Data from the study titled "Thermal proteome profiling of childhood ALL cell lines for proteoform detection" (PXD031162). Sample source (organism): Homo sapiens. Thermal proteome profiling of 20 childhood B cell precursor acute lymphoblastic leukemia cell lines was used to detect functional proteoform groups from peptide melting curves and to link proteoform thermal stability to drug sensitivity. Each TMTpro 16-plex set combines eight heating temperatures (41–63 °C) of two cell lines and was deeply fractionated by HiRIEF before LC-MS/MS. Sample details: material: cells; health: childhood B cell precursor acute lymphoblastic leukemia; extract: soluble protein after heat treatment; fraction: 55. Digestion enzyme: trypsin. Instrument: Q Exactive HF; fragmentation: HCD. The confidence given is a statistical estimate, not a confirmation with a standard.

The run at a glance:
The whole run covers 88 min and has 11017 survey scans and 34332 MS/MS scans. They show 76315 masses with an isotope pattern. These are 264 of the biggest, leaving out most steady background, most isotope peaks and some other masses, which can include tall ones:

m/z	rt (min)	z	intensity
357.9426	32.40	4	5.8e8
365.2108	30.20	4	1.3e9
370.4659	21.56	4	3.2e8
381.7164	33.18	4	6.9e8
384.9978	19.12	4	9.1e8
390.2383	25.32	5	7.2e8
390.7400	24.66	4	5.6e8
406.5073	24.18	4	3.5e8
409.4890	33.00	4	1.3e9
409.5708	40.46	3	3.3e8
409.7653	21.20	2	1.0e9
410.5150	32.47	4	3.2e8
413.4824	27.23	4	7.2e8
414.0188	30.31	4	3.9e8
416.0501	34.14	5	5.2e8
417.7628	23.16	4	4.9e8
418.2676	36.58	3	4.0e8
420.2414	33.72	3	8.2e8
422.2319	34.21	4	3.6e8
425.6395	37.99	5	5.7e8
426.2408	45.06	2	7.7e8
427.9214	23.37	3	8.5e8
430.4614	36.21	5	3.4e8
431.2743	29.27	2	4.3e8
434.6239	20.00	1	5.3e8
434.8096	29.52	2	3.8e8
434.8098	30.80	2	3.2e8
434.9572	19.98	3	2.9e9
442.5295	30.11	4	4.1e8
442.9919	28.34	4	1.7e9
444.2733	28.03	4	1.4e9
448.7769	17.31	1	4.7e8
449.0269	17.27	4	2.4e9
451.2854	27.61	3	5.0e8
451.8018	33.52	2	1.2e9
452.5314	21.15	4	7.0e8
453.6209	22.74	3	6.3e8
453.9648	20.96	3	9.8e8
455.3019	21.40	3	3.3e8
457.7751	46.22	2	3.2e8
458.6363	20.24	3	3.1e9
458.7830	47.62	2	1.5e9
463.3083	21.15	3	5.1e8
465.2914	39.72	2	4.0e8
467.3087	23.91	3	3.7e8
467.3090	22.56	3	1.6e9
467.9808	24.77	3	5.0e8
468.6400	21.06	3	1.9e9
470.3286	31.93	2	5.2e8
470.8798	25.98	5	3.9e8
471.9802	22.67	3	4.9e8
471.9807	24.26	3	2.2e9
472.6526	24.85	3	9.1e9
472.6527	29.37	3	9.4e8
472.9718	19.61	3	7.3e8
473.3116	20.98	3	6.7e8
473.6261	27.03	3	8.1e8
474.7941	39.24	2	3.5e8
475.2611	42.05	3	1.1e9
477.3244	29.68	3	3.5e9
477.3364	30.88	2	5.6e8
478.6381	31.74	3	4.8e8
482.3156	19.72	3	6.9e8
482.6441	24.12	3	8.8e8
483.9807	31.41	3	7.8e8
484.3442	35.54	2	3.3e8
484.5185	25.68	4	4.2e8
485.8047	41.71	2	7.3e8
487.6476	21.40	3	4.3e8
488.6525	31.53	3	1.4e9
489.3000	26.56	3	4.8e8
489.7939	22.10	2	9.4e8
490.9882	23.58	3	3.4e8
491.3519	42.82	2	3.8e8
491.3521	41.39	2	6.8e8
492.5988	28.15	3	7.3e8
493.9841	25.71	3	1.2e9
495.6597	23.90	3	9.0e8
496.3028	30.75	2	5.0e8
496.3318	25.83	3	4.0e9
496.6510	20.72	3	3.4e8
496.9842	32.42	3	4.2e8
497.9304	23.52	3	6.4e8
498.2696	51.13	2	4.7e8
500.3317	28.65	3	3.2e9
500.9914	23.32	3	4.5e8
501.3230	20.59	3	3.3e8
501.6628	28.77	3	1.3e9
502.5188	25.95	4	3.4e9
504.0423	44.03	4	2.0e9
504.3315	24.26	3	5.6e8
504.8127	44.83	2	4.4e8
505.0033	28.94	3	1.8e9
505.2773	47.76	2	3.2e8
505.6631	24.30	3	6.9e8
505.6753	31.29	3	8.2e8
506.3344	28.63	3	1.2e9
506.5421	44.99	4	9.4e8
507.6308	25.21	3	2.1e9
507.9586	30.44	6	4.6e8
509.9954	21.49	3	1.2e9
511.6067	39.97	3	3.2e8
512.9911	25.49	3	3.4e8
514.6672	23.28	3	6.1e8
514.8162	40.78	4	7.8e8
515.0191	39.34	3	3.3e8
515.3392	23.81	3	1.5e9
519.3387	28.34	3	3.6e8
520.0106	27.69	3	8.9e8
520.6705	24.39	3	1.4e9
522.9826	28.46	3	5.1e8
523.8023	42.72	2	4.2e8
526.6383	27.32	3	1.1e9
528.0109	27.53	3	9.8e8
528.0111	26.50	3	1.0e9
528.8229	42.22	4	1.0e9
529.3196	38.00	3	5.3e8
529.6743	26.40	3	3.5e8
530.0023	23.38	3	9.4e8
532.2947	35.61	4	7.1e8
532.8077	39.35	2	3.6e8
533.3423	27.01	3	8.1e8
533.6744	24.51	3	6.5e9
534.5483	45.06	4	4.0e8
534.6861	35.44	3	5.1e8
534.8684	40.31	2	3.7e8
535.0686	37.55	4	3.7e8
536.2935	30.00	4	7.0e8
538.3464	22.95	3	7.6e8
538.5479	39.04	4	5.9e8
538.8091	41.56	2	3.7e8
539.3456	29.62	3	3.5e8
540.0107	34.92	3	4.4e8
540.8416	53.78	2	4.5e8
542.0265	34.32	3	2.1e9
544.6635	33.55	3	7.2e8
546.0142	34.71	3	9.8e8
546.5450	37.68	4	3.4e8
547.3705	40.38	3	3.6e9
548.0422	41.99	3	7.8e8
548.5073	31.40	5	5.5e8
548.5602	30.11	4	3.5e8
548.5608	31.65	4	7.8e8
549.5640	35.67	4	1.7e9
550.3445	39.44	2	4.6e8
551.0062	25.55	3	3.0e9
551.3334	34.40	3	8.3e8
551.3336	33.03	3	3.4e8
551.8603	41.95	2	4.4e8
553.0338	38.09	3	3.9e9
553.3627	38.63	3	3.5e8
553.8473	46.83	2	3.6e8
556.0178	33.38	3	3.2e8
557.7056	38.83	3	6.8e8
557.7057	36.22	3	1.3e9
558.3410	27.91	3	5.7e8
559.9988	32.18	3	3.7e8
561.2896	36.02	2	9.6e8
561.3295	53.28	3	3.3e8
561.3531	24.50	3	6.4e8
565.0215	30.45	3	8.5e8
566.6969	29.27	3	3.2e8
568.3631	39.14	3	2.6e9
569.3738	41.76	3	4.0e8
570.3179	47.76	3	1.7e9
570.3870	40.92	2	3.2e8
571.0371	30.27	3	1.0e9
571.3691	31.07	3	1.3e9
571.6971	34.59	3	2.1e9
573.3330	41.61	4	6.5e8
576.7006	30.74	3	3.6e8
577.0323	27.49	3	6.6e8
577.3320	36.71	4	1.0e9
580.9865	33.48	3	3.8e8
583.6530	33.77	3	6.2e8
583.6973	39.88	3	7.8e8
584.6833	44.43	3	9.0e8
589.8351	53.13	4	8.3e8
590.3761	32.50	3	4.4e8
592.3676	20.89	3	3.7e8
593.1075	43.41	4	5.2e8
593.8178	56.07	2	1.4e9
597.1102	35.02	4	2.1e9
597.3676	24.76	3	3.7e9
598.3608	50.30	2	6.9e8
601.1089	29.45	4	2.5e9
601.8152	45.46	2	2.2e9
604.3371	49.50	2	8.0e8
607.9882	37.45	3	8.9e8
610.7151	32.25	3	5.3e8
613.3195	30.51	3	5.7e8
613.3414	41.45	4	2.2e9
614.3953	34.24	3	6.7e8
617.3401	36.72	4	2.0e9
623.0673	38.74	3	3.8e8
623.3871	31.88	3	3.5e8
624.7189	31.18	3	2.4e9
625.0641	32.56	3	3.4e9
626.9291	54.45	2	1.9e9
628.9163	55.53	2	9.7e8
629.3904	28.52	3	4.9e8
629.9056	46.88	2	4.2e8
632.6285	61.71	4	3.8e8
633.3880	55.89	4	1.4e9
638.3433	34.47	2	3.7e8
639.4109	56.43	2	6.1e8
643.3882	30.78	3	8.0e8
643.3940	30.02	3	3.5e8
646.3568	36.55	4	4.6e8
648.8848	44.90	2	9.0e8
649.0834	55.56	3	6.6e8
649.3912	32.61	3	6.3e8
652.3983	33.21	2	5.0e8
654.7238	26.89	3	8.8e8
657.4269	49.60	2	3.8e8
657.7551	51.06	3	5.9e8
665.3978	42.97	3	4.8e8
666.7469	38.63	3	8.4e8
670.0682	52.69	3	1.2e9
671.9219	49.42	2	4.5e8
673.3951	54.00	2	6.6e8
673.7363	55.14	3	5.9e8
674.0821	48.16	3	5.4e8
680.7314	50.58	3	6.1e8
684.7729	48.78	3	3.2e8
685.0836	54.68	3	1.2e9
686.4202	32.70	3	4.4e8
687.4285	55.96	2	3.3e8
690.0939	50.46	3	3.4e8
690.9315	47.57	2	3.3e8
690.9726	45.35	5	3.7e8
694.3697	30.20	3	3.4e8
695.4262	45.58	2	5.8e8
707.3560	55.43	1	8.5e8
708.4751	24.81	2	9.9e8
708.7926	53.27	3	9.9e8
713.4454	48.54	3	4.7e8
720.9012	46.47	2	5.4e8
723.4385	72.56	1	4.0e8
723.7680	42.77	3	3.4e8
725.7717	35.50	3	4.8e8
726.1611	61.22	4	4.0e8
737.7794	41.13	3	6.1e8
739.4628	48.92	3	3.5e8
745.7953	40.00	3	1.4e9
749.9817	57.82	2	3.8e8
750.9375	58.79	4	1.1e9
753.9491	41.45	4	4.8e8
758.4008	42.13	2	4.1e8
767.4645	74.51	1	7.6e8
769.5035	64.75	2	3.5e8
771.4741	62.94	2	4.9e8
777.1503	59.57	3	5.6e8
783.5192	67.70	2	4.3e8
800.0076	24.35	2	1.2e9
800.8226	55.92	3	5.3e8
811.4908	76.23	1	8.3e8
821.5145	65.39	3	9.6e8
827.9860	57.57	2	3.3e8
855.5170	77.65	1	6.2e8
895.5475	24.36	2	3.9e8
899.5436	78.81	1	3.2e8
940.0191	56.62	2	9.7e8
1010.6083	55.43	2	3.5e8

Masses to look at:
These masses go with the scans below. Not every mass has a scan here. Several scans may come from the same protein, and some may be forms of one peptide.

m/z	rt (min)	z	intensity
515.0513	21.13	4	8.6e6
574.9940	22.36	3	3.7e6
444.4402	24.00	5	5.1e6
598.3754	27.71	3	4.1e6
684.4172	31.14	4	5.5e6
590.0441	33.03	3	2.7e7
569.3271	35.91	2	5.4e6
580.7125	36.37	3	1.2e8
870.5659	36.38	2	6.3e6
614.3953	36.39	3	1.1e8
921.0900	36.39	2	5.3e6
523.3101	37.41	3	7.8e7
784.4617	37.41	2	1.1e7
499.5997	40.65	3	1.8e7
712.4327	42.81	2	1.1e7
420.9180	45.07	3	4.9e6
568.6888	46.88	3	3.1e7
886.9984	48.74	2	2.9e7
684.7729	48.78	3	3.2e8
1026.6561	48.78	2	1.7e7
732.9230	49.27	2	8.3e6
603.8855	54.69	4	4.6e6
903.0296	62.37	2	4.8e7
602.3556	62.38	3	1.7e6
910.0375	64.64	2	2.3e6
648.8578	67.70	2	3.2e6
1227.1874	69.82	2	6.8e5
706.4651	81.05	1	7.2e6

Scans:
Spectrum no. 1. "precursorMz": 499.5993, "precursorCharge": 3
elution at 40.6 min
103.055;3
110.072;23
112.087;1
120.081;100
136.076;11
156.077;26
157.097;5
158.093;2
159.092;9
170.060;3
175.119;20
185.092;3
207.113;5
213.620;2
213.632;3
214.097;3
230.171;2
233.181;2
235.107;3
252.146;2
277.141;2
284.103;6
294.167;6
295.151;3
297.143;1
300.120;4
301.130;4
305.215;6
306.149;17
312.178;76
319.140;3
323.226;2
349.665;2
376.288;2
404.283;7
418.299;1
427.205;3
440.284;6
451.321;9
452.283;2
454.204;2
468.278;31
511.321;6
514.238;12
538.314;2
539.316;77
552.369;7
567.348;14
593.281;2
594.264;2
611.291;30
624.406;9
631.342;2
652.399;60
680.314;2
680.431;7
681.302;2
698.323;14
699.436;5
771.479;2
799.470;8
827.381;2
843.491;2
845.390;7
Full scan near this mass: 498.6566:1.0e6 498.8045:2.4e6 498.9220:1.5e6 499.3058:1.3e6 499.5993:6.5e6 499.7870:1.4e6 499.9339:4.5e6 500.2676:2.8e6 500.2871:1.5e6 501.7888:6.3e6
Putative peptide: (+304.21)-YALFSPSDHR, 99%
Source protein: DIS3-like exonuclease 2 (DIS3L2, Q8IYB7)
Ions assigned: {"immonium H": 110.072, "immonium R-NH3": 112.087, "immonium F": 120.081, "immonium Y": 136.076, "int SP-CO": 157.097, "y1-NH3": 158.093, "y1": 175.119, "int SP": 185.092, "int FS-CO": 207.113, "int FS": 235.107, "y2-H2O": 294.167, "y2-NH3": 295.151, "y5-H2O++": 297.143, "int PSD": 300.120, "whole tag": 305.215, "y5++": 306.149, "y2": 312.178, "y6++": 349.665, "y3": 427.205, "a1": 440.284, "b1": 468.278, "a2": 511.321, "y4": 514.238, "b2": 539.316, "y5-H2O": 593.281, "y5-NH3": 594.264, "y5": 611.291, "a3": 624.406, "b3": 652.399, "y6-H2O": 680.314, "y6-NH3": 681.302, "y6": 698.323, "a4": 771.479, "b4": 799.470, "y7-H2O": 827.381, "y7": 845.390}

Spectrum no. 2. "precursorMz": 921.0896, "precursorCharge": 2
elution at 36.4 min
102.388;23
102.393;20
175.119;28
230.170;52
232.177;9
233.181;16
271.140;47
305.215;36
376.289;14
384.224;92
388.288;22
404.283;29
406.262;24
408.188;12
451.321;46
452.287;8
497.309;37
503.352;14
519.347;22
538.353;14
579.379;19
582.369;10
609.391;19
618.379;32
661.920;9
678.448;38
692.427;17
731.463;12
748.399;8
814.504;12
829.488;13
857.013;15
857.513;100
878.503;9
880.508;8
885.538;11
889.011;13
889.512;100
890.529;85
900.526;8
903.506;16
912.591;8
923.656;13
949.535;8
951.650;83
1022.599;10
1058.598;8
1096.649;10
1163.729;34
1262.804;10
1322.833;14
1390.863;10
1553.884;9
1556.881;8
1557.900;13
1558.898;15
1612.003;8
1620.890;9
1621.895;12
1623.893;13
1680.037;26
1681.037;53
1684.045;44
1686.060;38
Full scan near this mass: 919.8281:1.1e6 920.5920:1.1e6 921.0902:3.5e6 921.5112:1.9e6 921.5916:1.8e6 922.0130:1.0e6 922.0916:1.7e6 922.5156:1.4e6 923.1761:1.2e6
Putative peptide: (+304.21)-TIK(+304.21)PDVQK(+304.21), 98%
Source protein: Peroxiredoxin-1 (PRDX1, Q06830)
Ions assigned: {"whole tag": 305.215, "b1": 406.262, "y1": 451.321, "b2": 519.347, "y2": 579.379, "b5++": 582.369, "y6++": 661.920, "y3": 678.448, "y5": 890.529, "a3": 923.656, "b3": 951.650, "b5": 1163.729, "b6": 1262.804, "y6": 1322.833, "b7": 1390.863}

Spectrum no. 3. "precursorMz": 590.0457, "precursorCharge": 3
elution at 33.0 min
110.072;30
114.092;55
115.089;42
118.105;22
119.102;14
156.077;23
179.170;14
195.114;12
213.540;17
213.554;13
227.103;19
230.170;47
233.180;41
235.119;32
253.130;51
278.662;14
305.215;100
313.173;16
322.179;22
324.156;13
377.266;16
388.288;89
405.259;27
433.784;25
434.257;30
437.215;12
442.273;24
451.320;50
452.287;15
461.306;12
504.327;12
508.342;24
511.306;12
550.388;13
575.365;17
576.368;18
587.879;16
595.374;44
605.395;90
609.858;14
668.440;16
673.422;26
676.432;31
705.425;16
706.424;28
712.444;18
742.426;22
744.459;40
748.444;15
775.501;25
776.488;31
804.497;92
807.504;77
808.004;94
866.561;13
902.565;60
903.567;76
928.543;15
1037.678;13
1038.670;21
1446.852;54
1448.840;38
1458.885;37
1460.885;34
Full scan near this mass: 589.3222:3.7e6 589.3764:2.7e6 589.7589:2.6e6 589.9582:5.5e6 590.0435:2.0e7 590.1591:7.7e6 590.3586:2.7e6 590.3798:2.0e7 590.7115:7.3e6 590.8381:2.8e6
Putative peptide: (+304.21)-EK(+304.21)PPISGK(+304.21), 90%
Source protein: Target of rapamycin complex 2 subunit MAPKAP1 (MAPKAP1, Q9BPZ7)
Ions assigned: {"whole tag": 305.215, "b2++": 433.784, "b1": 434.257, "y1": 451.320, "y2": 508.342, "y3": 595.374, "b2": 866.561, "y6": 902.565}

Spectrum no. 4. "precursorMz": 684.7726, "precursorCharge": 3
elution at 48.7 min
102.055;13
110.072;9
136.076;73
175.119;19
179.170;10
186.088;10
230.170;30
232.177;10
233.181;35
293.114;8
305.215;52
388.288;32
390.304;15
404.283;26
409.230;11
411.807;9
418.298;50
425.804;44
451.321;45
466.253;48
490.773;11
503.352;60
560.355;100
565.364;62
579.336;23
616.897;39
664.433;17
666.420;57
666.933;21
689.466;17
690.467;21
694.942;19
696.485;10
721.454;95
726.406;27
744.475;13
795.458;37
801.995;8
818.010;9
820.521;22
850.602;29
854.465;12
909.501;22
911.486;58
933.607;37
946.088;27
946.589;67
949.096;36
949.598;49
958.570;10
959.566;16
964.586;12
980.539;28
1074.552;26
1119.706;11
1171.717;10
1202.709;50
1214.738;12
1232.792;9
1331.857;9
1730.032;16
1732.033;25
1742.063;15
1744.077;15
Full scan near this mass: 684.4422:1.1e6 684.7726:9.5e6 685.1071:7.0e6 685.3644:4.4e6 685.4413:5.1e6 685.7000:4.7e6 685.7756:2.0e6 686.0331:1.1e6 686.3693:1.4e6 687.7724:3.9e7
Putative peptide: (+304.21)-LK(+304.21)PGDLVGVNK(+304.21), 99%
Source protein: 26S proteasome regulatory subunit 6A (PSMC3, P17980)
Ions assigned: {"whole tag": 305.215, "a1": 390.304, "b1": 418.298, "b2++": 425.804, "y1": 451.321, "b5++": 560.355, "y2": 565.364, "b6++": 616.897, "y3": 664.433, "b8++": 694.942, "y4": 721.454, "b9++": 744.475, "y10++": 818.010, "y5": 820.521, "b2": 850.602, "y6": 933.607, "b5": 1119.706, "y9": 1202.709, "b6": 1232.792, "b7": 1331.857}
Likely co-fragmented peptide: (+304.21)-VVYENAYGQFIGPHR, 3+, precursor 685.37. Ions: y1 175.119, y3 409.230, y4 466.253, b2 503.352, y5 579.336, b3 666.420, y6 726.406, b4 795.458, y7 854.465, b5 909.501, y8 911.486, b6 980.539, y9 1074.552

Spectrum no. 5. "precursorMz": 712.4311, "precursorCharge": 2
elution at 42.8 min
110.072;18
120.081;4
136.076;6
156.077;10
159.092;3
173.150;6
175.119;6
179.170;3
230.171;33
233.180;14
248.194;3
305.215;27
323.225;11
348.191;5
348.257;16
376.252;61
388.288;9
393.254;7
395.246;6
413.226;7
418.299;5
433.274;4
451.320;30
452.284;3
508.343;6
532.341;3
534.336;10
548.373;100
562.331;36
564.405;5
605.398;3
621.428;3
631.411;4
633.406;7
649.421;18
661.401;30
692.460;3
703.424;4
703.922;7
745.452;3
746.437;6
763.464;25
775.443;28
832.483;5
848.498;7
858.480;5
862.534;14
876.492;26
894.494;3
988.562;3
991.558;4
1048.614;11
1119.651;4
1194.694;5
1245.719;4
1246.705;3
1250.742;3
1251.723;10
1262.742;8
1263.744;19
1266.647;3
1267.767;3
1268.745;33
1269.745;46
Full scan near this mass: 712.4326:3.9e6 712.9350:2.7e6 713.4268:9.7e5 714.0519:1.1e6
Putative peptide: (+304.21)-AWVNTPK(+304.21), 99%
Source protein: Peroxiredoxin-1 (PRDX1, Q06830)
Ions assigned: {"immonium W": 159.092, "whole tag": 305.215, "a1": 348.257, "b1": 376.252, "y1": 451.320, "a2": 534.336, "y2": 548.373, "b2": 562.331, "y3-H2O": 631.411, "a3": 633.406, "y3": 649.421, "b3": 661.401, "prec-H2O++": 703.424, "prec-NH3++": 703.922, "y4-H2O": 745.452, "y4-NH3": 746.437, "y4": 763.464, "b4": 775.443, "a5": 848.498, "b5-H2O": 858.480, "y5": 862.534, "b5": 876.492, "y6": 1048.614}

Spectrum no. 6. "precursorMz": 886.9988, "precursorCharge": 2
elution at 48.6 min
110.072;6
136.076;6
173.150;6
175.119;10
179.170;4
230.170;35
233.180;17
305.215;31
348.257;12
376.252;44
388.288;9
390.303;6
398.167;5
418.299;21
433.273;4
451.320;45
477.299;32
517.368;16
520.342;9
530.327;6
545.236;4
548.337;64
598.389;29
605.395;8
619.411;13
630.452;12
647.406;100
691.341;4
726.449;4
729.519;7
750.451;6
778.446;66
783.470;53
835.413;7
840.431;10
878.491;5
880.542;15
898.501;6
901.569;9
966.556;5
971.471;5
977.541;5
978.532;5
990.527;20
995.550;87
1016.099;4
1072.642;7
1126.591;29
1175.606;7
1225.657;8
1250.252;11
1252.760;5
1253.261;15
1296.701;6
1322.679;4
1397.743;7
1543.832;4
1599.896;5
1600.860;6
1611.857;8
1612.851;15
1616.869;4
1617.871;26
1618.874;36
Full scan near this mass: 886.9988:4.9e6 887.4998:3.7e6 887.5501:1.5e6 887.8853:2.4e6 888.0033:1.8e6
Putative peptide: (+304.21)-ATAVMPDGQFK(+304.21), 99%
Source protein: Peroxiredoxin-1 (PRDX1, Q06830)
Ions assigned: {"whole tag": 305.215, "a1": 348.257, "b1": 376.252, "int PDGQ": 398.167, "y1": 451.320, "b2": 477.299, "a3": 520.342, "b3-H2O": 530.327, "int PDGQF": 545.236, "b3": 548.337, "y2": 598.389, "a4": 619.411, "b4": 647.406, "y3": 726.449, "a5": 750.451, "b5": 778.446, "y4": 783.470, "prec-NH3++": 878.491, "y5": 898.501, "y6-H2O": 977.541, "b7": 990.527, "y6": 995.550, "y7": 1126.591, "b9": 1175.606, "y8": 1225.657, "y9": 1296.701, "b10": 1322.679, "y10": 1397.743}

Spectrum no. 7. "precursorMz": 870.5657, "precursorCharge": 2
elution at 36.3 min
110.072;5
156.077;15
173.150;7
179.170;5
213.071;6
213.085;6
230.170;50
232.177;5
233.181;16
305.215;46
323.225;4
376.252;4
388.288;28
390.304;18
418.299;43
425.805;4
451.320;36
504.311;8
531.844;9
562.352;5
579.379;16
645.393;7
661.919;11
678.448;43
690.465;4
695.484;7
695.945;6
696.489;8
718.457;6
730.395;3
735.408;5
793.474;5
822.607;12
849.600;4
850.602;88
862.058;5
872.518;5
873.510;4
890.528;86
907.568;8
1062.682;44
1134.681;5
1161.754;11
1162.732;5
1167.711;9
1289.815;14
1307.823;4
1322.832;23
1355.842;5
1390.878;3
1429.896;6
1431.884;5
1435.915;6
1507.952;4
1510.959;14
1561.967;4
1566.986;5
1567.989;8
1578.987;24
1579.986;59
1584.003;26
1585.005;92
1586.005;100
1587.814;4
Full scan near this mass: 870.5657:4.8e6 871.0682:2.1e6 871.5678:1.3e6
Relative to scan 2, this peptide measures about 101.05 Da lighter. The two peak together, so the shorter may have broken off the longer in the ion source. Shared peaks include scan 2's y1, y2, y3, y5, y6 and y6++. Shifted by that mass, divided by the ion's charge: that scan's b2 to 418.299 (b1 here), b3 to 850.602 (b2 here), b5 to 1062.682 (b4 here), b5++ to 531.844 (b4++ here), b6 to 1161.754 (b5 here).
Putative peptide: (+304.21)-IK(+304.21)PDVQK(+304.21), 99%
Source protein: Peroxiredoxin-1 (PRDX1, Q06830)
Ions assigned: {"whole tag": 305.215, "a1": 390.304, "b1": 418.299, "y1": 451.320, "b4++": 531.844, "y2-NH3": 562.352, "y2": 579.379, "int K(+304.21)PD": 645.393, "y6++": 661.919, "y3": 678.448, "y4": 793.474, "a2": 822.607, "b2": 850.602, "prec-NH3++": 862.058, "y5-H2O": 872.518, "y5-NH3": 873.510, "y5": 890.528, "b4": 1062.682, "b5": 1161.754, "b6": 1289.815, "y6": 1322.832}

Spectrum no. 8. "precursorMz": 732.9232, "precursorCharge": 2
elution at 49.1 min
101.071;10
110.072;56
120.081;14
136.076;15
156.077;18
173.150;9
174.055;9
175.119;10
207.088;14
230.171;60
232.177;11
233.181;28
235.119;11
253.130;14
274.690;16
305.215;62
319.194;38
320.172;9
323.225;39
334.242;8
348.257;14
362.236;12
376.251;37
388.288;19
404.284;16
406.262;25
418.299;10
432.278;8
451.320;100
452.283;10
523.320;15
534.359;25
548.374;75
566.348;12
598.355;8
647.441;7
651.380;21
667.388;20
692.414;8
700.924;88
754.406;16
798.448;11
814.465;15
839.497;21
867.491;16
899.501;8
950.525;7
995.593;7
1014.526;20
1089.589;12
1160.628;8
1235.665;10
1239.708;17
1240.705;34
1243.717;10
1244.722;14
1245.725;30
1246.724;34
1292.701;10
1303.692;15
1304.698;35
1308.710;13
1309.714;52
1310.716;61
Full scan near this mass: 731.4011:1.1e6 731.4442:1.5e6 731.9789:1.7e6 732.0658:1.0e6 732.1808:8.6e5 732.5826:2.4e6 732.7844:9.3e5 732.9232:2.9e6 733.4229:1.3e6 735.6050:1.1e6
Putative peptide: (+304.21)-AFQFTDK(+304.21), 99%
Source protein: Peroxiredoxin-1 (PRDX1, Q06830)
Ions assigned: {"immonium Q": 101.071, "immonium F": 120.081, "whole tag": 305.215, "a1": 348.257, "b1": 376.251, "y1": 451.320, "b2": 523.320, "y2": 566.348, "b3": 651.380, "b4": 798.448, "y4": 814.465, "b5": 899.501, "b6": 1014.526, "y6": 1089.589}

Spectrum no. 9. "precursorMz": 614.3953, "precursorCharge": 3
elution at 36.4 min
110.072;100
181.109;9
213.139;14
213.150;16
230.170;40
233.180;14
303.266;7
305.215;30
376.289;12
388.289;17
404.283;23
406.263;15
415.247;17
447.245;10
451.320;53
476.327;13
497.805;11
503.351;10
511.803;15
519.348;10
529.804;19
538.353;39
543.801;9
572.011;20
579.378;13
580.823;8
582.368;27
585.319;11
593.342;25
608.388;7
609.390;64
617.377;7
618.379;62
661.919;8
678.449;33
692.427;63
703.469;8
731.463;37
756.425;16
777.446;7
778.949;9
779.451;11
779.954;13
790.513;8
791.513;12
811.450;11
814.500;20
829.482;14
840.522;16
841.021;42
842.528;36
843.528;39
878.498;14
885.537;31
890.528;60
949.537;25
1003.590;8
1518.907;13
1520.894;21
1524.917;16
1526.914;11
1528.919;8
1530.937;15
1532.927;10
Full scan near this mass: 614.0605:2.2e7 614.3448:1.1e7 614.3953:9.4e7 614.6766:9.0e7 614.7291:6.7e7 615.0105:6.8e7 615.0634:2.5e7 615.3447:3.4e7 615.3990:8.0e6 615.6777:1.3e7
Same neutral mass as scan 2, at another charge and at about the same time. The peaks in common include scan 2's b1, b2, b5++, y1, y2, y3, y5 and y6++.
Putative peptide: (+304.21)-TIK(+304.21)PDVQK(+304.21), 99%
Source protein: Peroxiredoxin-1 (PRDX1, Q06830)
Ions assigned: {"whole tag": 305.215, "b1": 406.263, "y1": 451.320, "b3++": 476.327, "b2": 519.348, "y2": 579.378, "b5++": 582.368, "prec-H2O+++": 608.388, "y6++": 661.919, "y3": 678.449, "y5": 890.528}

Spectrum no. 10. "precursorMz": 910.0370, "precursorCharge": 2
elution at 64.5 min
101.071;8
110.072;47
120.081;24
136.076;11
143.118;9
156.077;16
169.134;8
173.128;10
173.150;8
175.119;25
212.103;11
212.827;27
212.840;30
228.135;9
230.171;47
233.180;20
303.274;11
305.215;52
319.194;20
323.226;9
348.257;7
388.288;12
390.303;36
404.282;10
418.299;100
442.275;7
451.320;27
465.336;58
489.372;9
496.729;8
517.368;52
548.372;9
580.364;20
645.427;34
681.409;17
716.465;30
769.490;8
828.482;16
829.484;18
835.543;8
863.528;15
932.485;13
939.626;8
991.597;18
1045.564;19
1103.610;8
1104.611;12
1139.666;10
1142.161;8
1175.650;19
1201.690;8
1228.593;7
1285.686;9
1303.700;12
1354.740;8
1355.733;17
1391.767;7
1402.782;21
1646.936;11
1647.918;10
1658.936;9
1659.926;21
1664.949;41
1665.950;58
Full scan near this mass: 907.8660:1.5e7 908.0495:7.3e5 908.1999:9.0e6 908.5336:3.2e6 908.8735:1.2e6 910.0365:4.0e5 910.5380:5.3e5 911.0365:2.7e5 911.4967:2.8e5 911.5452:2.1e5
Putative peptide: unknown

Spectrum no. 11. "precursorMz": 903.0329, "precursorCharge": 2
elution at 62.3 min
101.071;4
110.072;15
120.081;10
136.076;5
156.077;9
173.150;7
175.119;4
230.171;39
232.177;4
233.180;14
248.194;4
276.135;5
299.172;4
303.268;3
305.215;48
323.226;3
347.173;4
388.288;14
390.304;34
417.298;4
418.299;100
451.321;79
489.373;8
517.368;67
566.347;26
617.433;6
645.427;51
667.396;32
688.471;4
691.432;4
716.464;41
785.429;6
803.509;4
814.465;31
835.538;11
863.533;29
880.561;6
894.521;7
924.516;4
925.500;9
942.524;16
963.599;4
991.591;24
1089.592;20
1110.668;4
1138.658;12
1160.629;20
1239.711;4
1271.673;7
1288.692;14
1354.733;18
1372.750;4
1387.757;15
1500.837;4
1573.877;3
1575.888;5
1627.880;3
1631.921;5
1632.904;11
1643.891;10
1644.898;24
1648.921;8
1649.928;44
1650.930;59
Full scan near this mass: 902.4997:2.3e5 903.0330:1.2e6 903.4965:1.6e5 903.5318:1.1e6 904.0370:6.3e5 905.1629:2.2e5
Relative to scan 8, this peptide measures about 340.22 Da heavier. The peaks in common include scan 8's y1, y2, y4 and y6. Moved by the same mass: that scan's b1 to 716.464 (b4 here), b2 to 863.533 (b5 here), b3 to 991.591 (b6 here), b4 to 1138.658 (b7 here), b5 to 1239.711 (b8 here).
Putative peptide: (+304.21)-LVQAFQFTDK(+304.21), 90%
Source protein: Peroxiredoxin-1 (PRDX1, Q06830)
Ions assigned: {"immonium Q": 101.071, "immonium F": 120.081, "int FQ": 276.135, "int VQA": 299.172, "whole tag": 305.215, "int QAF": 347.173, "a1": 390.304, "b1": 418.299, "y1": 451.321, "a2": 489.373, "b2": 517.368, "y2": 566.347, "a3": 617.433, "b3": 645.427, "y3": 667.396, "a4": 688.471, "b4": 716.464, "y4": 814.465, "a5": 835.538, "b5": 863.533, "prec-NH3++": 894.521, "y5-H2O": 924.516, "y5-NH3": 925.500, "y5": 942.524, "a6": 963.599, "b6": 991.591, "y6": 1089.592, "a7": 1110.668, "b7": 1138.658, "y7": 1160.629, "b8": 1239.711, "y8-NH3": 1271.673, "y8": 1288.692, "b9": 1354.733, "y9": 1387.757}

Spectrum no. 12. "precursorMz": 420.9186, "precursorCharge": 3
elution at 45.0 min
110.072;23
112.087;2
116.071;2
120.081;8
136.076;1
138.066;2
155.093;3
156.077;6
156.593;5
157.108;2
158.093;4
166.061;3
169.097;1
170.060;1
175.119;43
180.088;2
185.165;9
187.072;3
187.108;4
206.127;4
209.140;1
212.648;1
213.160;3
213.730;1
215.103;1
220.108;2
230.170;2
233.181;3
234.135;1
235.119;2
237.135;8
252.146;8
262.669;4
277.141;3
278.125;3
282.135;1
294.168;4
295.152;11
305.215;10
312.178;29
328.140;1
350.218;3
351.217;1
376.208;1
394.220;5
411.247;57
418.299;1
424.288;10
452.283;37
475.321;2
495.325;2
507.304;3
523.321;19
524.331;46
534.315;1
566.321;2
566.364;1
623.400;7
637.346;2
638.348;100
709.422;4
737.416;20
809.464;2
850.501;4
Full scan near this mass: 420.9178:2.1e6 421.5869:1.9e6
Putative peptide: (+304.21)-FADVLVHR, 99%
Source protein: DIS3-like exonuclease 2 (DIS3L2, Q8IYB7)
Ions assigned: {"immonium H": 110.072, "immonium R-NH3": 112.087, "immonium F": 120.081, "y2++": 156.593, "y1-H2O": 157.108, "y1-NH3": 158.093, "y1": 175.119, "int VL-CO": 185.165, "int AD": 187.072, "int DV-CO": 187.108, "y3++": 206.127, "int VH-CO": 209.140, "int VL": 213.160, "int DV": 215.103, "int VH": 237.135, "y4++": 262.669, "y2-H2O": 294.168, "y2-NH3": 295.152, "whole tag": 305.215, "y2": 312.178, "int LVH": 350.218, "y3-NH3": 394.220, "y3": 411.247, "a1": 424.288, "b1": 452.283, "a2": 495.325, "y4-NH3": 507.304, "b2": 523.321, "y4": 524.331, "y5": 623.400, "b3": 638.348, "a4": 709.422, "b4": 737.416, "y7": 809.464, "b5": 850.501}

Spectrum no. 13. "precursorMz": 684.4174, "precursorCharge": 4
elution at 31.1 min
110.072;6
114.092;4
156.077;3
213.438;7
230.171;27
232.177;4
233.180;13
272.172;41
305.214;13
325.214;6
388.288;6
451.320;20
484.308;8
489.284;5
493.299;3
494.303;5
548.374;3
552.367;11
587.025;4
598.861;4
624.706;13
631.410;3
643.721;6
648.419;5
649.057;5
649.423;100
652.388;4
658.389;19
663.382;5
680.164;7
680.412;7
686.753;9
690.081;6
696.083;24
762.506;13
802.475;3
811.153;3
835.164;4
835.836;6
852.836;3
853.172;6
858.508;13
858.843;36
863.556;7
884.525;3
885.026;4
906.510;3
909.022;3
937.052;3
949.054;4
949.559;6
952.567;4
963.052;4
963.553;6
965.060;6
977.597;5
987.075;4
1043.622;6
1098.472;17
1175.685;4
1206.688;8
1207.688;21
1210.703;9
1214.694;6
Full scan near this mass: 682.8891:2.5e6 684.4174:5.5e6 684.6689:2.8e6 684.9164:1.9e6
Putative peptide: (+304.21)-K(+304.21)TETQEK(+304.21)NTLPTK(+304.21), 99%
Source protein: Thymosin beta-10 (TMSB10, P63313)
Ions assigned: {"whole tag": 305.214, "y3++": 325.214, "y1": 451.320, "b3++": 484.308, "y2": 552.367, "b5++": 598.861, "b8+++": 624.706, "y3-H2O": 631.410, "y3": 649.423, "b9+++": 658.389, "b6++": 663.382, "prec-NH3++++": 680.164, "prec-NH3++++ iso1": 680.412, "b10+++": 696.083, "y4": 762.506, "y5": 863.556, "y10++": 884.525, "y10++ iso1": 885.026, "y11++": 949.054, "y11++ iso1": 949.559, "y6": 977.597, "b9++": 987.075, "b10++": 1043.622}

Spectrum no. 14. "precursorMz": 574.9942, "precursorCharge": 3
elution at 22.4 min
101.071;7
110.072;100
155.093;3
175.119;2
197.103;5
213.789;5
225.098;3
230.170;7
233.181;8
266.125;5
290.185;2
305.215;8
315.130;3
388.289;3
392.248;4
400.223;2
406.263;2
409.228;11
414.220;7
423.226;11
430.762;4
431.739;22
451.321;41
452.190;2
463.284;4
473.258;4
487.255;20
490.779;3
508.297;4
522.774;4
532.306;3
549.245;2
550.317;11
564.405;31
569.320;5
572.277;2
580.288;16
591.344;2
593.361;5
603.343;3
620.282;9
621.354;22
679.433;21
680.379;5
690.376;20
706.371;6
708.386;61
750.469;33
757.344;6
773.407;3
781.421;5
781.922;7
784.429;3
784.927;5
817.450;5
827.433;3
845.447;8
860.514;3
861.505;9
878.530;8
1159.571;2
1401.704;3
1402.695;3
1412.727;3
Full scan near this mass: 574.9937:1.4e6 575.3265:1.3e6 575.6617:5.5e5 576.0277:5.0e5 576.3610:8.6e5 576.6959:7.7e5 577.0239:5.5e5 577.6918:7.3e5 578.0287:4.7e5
Putative peptide: (+304.21)-SASASHQADIK(+304.21), 99%
Source protein: Delta(14)-sterol reductase LBR (LBR, Q14739)
Ions assigned: {"immonium Q": 101.071, "immonium H": 110.072, "int SH-CO": 197.103, "int SH": 225.098, "int HQ": 266.125, "whole tag": 305.215, "int QAD": 315.130, "b1": 392.248, "b6-H2O++": 414.220, "b6++": 423.226, "y5-H2O++": 430.762, "y1": 451.321, "int HQAD": 452.190, "b2": 463.284, "b7++": 487.255, "y6++": 508.297, "b8++": 522.774, "b3-H2O": 532.306, "b3": 550.317, "y2": 564.405, "prec-NH3+++": 569.320, "b9++": 580.288, "a4": 593.361, "b4-H2O": 603.343, "b4": 621.354, "y3": 679.433, "b5-H2O": 690.376, "b5": 708.386, "y4": 750.469, "a6": 817.450, "b6-H2O": 827.433, "b6": 845.447, "y5-H2O": 860.514, "y5-NH3": 861.505, "y5": 878.530, "b9": 1159.571}

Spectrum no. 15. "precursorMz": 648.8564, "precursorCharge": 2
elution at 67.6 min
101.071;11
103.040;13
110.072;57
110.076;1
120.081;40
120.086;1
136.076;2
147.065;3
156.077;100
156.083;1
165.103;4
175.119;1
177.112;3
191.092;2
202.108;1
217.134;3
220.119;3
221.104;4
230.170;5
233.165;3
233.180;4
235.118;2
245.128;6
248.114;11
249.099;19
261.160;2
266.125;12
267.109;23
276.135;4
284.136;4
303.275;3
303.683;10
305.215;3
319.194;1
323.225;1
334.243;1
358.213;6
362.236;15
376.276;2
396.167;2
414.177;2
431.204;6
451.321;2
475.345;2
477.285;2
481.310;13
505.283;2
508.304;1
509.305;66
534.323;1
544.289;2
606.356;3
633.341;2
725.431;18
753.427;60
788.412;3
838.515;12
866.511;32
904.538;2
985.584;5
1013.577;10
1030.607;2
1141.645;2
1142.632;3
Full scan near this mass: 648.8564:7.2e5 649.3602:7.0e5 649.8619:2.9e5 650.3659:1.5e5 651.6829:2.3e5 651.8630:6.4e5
Putative peptide: (+304.21)-GFPFLFQH, 99%
Source protein: Ubiquitin carboxyl-terminal hydrolase 34 (USP34, Q70CQ2)
Ions assigned: {"immonium Q": 101.071, "immonium H": 110.072, "immonium F": 120.081, "y1": 156.077, "int FP-CO": 217.134, "int FL-CO": 233.165, "int FP": 245.128, "int FL": 261.160, "y2-H2O": 266.125, "y2-NH3": 267.109, "int FQ": 276.135, "y2": 284.136, "whole tag": 305.215, "a1": 334.243, "int PFL": 358.213, "b1": 362.236, "y3-NH3": 414.177, "y3": 431.204, "a2": 481.310, "int FPFL": 505.283, "b2": 509.305, "y4": 544.289, "b3": 606.356, "int PFLFQ": 633.341, "a4": 725.431, "b4": 753.427, "y6": 788.412, "a5": 838.515, "b5": 866.511, "a6": 985.584, "b6": 1013.577, "b7": 1141.645}

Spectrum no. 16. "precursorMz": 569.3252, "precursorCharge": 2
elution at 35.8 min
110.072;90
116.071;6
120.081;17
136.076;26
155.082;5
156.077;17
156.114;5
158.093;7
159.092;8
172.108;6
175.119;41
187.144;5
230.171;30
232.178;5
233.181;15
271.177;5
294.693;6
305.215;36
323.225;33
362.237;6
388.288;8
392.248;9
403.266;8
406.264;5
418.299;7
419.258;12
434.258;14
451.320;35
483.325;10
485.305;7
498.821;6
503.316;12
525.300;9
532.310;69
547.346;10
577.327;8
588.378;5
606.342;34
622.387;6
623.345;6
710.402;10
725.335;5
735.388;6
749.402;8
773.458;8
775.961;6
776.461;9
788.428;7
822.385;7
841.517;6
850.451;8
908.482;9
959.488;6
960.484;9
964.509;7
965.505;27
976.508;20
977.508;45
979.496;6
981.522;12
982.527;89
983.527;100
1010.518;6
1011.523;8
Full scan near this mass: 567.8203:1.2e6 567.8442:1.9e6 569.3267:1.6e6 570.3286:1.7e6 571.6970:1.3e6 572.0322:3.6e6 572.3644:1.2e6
Putative peptide: (+304.21)-SVDE(+14.02)TLR, 75%
Source protein: Peroxiredoxin-1 (PRDX1, Q06830) (or a close relative), if the peptide is right
Ions assigned: {"y1-NH3": 158.093, "y1": 175.119, "y2-NH3": 271.177, "whole tag": 305.215, "b1": 392.248, "y4": 532.310, "b3": 606.342, "b4": 749.402, "b5": 850.451}

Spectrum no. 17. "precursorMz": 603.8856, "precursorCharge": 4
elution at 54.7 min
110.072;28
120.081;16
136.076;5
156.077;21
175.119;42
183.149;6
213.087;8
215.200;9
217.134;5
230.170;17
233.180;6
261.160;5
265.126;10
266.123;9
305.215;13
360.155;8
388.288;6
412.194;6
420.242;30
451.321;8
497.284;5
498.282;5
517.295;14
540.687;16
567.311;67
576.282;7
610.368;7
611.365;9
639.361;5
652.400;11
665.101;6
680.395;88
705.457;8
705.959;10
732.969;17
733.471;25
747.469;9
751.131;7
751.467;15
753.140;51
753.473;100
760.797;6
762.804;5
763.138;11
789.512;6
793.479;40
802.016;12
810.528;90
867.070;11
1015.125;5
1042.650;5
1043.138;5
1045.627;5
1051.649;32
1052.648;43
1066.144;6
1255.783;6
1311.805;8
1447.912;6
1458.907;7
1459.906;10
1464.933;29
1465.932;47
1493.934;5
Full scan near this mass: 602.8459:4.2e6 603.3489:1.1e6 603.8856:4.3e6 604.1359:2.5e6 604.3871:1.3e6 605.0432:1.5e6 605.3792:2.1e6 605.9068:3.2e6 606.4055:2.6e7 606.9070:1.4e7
Putative peptide: (+304.21)-DFLIPIGK(+304.21)AK(+304.21)IER, 98%
Source protein: Pyruvate dehydrogenase E1 component subunit beta, mitochondrial (PDHB, P11177)
Ions assigned: {"immonium F": 120.081, "y1": 175.119, "int FL": 261.160, "whole tag": 305.215, "b1": 420.242, "y9+++": 540.687, "b2": 567.311, "a3": 652.400, "y12+++": 665.101, "b3": 680.395, "y7++": 705.457, "y7++ iso1": 705.959, "b4": 793.479, "y9-NH3++": 802.016, "y9++": 810.528, "y10++": 867.070}

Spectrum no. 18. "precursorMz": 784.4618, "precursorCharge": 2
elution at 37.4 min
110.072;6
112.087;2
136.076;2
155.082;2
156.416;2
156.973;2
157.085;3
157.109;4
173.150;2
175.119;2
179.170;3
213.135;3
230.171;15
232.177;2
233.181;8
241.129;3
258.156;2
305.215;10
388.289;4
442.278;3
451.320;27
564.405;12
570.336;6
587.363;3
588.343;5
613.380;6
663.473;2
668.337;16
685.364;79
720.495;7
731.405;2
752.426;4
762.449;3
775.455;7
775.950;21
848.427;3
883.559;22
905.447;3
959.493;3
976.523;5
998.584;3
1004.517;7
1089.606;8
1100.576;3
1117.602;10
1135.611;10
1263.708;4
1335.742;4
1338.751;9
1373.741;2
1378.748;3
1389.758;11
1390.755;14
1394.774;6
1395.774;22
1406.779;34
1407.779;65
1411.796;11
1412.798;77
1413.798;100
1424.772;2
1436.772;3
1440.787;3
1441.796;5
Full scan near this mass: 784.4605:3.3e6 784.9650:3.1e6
Putative peptide: RTIAQDYGVLK(+304.21), 99%
Source protein: Peroxiredoxin-1 (PRDX1, Q06830)
Ions assigned: {"immonium R-NH3": 112.087, "immonium Y": 136.076, "b2-NH3": 241.129, "b2": 258.156, "whole tag": 305.215, "b4": 442.278, "y1": 451.320, "y2": 564.405, "b5": 570.336, "y3": 663.473, "b6-NH3": 668.337, "b6": 685.364, "y4": 720.495, "prec-H2O++": 775.455, "prec-NH3++": 775.950, "b7": 848.427, "y5": 883.559, "b8": 905.447, "a9": 976.523, "y6": 998.584, "b9": 1004.517, "a10": 1089.606, "b10-NH3": 1100.576, "b10": 1117.602}

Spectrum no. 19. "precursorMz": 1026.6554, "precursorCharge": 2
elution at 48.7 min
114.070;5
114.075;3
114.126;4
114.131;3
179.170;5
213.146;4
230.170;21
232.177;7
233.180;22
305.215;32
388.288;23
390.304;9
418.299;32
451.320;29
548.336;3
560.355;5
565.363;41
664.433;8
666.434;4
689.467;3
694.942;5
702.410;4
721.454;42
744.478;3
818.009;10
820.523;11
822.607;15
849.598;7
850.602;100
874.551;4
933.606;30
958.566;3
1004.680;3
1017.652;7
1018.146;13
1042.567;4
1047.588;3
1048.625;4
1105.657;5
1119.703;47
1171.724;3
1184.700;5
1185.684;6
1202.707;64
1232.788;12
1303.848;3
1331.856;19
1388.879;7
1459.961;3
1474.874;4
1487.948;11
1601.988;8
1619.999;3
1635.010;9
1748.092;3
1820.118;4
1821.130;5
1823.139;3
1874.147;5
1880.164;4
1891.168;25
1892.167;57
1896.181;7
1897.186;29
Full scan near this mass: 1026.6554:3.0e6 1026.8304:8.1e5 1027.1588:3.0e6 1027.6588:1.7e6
Same neutral mass as scan 4, in a different charge state and at about the same time. The peaks in common include scan 4's y1, y2, y3, y4, y5, y6, y9 and y10++.
Putative peptide: (+304.21)-LK(+304.21)PGDLVGVNK(+304.21), 99%
Source protein: 26S proteasome regulatory subunit 6A (PSMC3, P17980)
Ions assigned: {"whole tag": 305.215, "a1": 390.304, "b1": 418.299, "y1": 451.320, "y2-NH3": 548.336, "b5++": 560.355, "y2": 565.363, "y3": 664.433, "b7++": 666.434, "b8++": 694.942, "int K(+304.21)PGD": 702.410, "y4": 721.454, "b9++": 744.478, "y10++": 818.009, "y5": 820.523, "a2": 822.607, "b2": 850.602, "y6": 933.606, "b4": 1004.680, "prec-H2O++": 1017.652, "prec-NH3++": 1018.146, "y7": 1048.625, "y8": 1105.657, "b5": 1119.703, "y9-H2O": 1184.700, "y9-NH3": 1185.684, "y9": 1202.707, "b6": 1232.788, "b7": 1331.856, "b8": 1388.879, "b9": 1487.948, "b10": 1601.988, "y10": 1635.010}

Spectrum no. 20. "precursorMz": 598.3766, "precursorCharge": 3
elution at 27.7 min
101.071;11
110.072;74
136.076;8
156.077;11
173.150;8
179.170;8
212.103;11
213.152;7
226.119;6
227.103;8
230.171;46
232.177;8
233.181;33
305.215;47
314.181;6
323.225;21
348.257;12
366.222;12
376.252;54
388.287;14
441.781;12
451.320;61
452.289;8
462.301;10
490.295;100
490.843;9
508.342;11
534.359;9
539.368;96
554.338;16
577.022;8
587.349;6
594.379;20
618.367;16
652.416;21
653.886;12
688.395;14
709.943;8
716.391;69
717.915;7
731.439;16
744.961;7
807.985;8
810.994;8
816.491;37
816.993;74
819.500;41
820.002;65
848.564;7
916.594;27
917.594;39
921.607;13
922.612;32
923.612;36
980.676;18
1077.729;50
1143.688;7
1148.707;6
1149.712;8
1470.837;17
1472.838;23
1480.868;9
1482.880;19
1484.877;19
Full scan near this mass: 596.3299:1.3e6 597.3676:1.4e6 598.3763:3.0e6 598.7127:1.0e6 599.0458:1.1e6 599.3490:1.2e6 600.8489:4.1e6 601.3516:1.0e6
Putative peptide: (+304.21)-ANPEPPK(+304.21)K(+304.21), 99%
Source protein: Ras suppressor protein 1 (RSU1, Q15404)
Ions assigned: {"whole tag": 305.215, "a1": 348.257, "b1": 376.252, "y1": 451.320, "a2": 462.301, "b2": 490.295, "y3++": 490.843, "y4++": 539.368, "b3": 587.349, "y6++": 652.416, "a4": 688.395, "b4": 716.391, "y3": 980.676, "y4": 1077.729}

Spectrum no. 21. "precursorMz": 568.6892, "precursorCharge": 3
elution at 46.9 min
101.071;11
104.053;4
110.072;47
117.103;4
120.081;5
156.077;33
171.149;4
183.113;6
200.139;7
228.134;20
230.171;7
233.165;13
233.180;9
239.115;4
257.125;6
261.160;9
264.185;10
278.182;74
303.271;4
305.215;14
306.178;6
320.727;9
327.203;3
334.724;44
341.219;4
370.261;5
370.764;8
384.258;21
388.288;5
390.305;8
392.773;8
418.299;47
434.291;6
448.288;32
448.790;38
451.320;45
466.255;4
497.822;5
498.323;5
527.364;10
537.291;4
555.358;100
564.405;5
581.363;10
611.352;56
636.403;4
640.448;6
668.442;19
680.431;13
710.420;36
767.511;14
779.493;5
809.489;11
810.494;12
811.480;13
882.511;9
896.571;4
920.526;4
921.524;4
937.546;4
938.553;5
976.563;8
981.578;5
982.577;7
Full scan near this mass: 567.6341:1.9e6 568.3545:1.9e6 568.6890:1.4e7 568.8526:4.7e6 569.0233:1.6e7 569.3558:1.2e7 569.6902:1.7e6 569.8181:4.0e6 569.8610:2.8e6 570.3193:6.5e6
Putative peptide: (+304.21)-LHIVQVVC(+57.02)K(+304.21), 99%
Source protein: Chloride intracellular channel protein 1 (CLIC1, O00299)
Ions assigned: {"immonium Q": 101.071, "immonium H": 110.072, "int VQ-CO": 200.139, "int VQ": 228.134, "b2++": 278.182, "whole tag": 305.215, "y2++": 306.178, "int VQV": 327.203, "b3++": 334.724, "int IVQ": 341.219, "b4++": 384.258, "a1": 390.305, "b1": 418.299, "y1-NH3": 434.291, "b5++": 448.288, "y1": 451.320, "b6++": 497.822, "b6++ iso1": 498.323, "a2": 527.364, "b2": 555.358, "y2": 611.352, "a3": 640.448, "b3": 668.442, "y3": 710.420, "b4": 767.511, "y4": 809.489, "y5-NH3": 920.526, "y5": 937.546, "y5 iso1": 938.553}

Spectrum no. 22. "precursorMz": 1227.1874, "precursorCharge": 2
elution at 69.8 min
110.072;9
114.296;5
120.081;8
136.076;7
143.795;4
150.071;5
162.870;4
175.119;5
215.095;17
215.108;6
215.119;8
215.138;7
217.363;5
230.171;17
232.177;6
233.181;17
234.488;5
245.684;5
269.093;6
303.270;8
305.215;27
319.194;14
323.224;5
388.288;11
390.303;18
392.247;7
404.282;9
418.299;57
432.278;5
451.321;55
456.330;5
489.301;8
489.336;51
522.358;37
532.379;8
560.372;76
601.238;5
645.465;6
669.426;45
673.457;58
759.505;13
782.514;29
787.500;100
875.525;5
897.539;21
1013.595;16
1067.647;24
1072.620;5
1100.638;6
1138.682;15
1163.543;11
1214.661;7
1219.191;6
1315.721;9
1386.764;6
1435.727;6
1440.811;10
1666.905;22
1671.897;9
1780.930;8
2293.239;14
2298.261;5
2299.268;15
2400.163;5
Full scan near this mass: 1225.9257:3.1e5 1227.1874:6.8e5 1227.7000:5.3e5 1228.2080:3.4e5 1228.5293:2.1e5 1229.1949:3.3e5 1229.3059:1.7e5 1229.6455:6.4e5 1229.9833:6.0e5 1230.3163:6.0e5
Putative peptide: (+304.21)-LAALNPESNTAGLDIFAK(+304.21), 90%
Source protein: Chloride intracellular channel protein 1 (CLIC1, O00299)
Ions assigned: {"immonium F": 120.081, "whole tag": 305.215, "a1": 390.303, "b1": 418.299, "y1": 451.321, "b2": 489.336, "y2": 522.358, "a3": 532.379, "b3": 560.372, "a4": 645.465, "y3": 669.426, "b4": 673.457, "a5": 759.505, "y4": 782.514, "b5": 787.500, "y5": 897.539, "b7": 1013.595, "y7": 1067.647, "b8": 1100.638, "y8": 1138.682, "b9": 1214.661, "b10": 1315.721, "b11": 1386.764, "y11": 1440.811, "y13": 1666.905, "b14": 1671.897, "y14": 1780.930}

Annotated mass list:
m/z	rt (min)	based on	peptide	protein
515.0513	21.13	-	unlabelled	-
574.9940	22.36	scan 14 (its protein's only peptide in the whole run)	(+304.21)-SASASHQADIK(+304.21)	LBR (rests on one peptide)
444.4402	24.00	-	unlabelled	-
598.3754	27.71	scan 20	(+304.21)-ANPEPPK(+304.21)K(+304.21)	RSU1
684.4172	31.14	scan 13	(+304.21)-K(+304.21)TETQEK(+304.21)NTLPTK(+304.21)	TMSB10
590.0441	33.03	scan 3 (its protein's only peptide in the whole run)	(+304.21)-EK(+304.21)PPISGK(+304.21)	MAPKAP1 (rests on one peptide)
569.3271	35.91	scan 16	(+304.21)-SVDE(+14.02)TLR (uncertain)	PRDX1 (or a close relative), if the peptide is right
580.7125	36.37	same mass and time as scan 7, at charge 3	(+304.21)-IK(+304.21)PDVQK(+304.21)	PRDX1
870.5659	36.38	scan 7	(+304.21)-IK(+304.21)PDVQK(+304.21)	PRDX1
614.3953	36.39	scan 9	(+304.21)-TIK(+304.21)PDVQK(+304.21)	PRDX1
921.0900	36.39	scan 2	(+304.21)-TIK(+304.21)PDVQK(+304.21)	PRDX1
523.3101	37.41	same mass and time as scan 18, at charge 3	RTIAQDYGVLK(+304.21)	PRDX1
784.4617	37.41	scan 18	RTIAQDYGVLK(+304.21)	PRDX1
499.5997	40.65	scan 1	(+304.21)-YALFSPSDHR	DIS3L2
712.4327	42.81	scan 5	(+304.21)-AWVNTPK(+304.21)	PRDX1
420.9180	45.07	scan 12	(+304.21)-FADVLVHR	DIS3L2
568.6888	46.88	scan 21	(+304.21)-LHIVQVVC(+57.02)K(+304.21)	CLIC1
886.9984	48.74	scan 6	(+304.21)-ATAVMPDGQFK(+304.21)	PRDX1
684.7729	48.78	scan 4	(+304.21)-LK(+304.21)PGDLVGVNK(+304.21)	PSMC3
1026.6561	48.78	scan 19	(+304.21)-LK(+304.21)PGDLVGVNK(+304.21)	PSMC3
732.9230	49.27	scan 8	(+304.21)-AFQFTDK(+304.21)	PRDX1
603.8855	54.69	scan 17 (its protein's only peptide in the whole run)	(+304.21)-DFLIPIGK(+304.21)AK(+304.21)IER	PDHB (rests on one peptide)
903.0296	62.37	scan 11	(+304.21)-LVQAFQFTDK(+304.21)	PRDX1
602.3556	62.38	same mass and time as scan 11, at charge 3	(+304.21)-LVQAFQFTDK(+304.21)	PRDX1
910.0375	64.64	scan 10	unlabelled	-
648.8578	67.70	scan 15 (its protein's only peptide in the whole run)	(+304.21)-GFPFLFQH	USP34 (rests on one peptide)
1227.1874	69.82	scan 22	(+304.21)-LAALNPESNTAGLDIFAK(+304.21)	CLIC1
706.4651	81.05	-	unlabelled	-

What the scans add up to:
- Scans 1 and 12: 2 peptides of DIS3-like exonuclease 2 (DIS3L2, Q8IYB7). These scans cover residues 265-274 and 706-713 of its 885 residues.
- Scans 2, 5, 6, 7, 8, 9, 11 and 18: 7 peptides of Peroxiredoxin-1 (PRDX1, Q06830). These scans cover residues 17-27, 86-92, 110-120, 159-168 and 183-190 of its 199 residues. Scan 16 may belong here too.
- Scans 21 and 22: 2 peptides of Chloride intracellular channel protein 1 (CLIC1, O00299). These scans cover residues 96-113 and 184-192 of its 241 residues.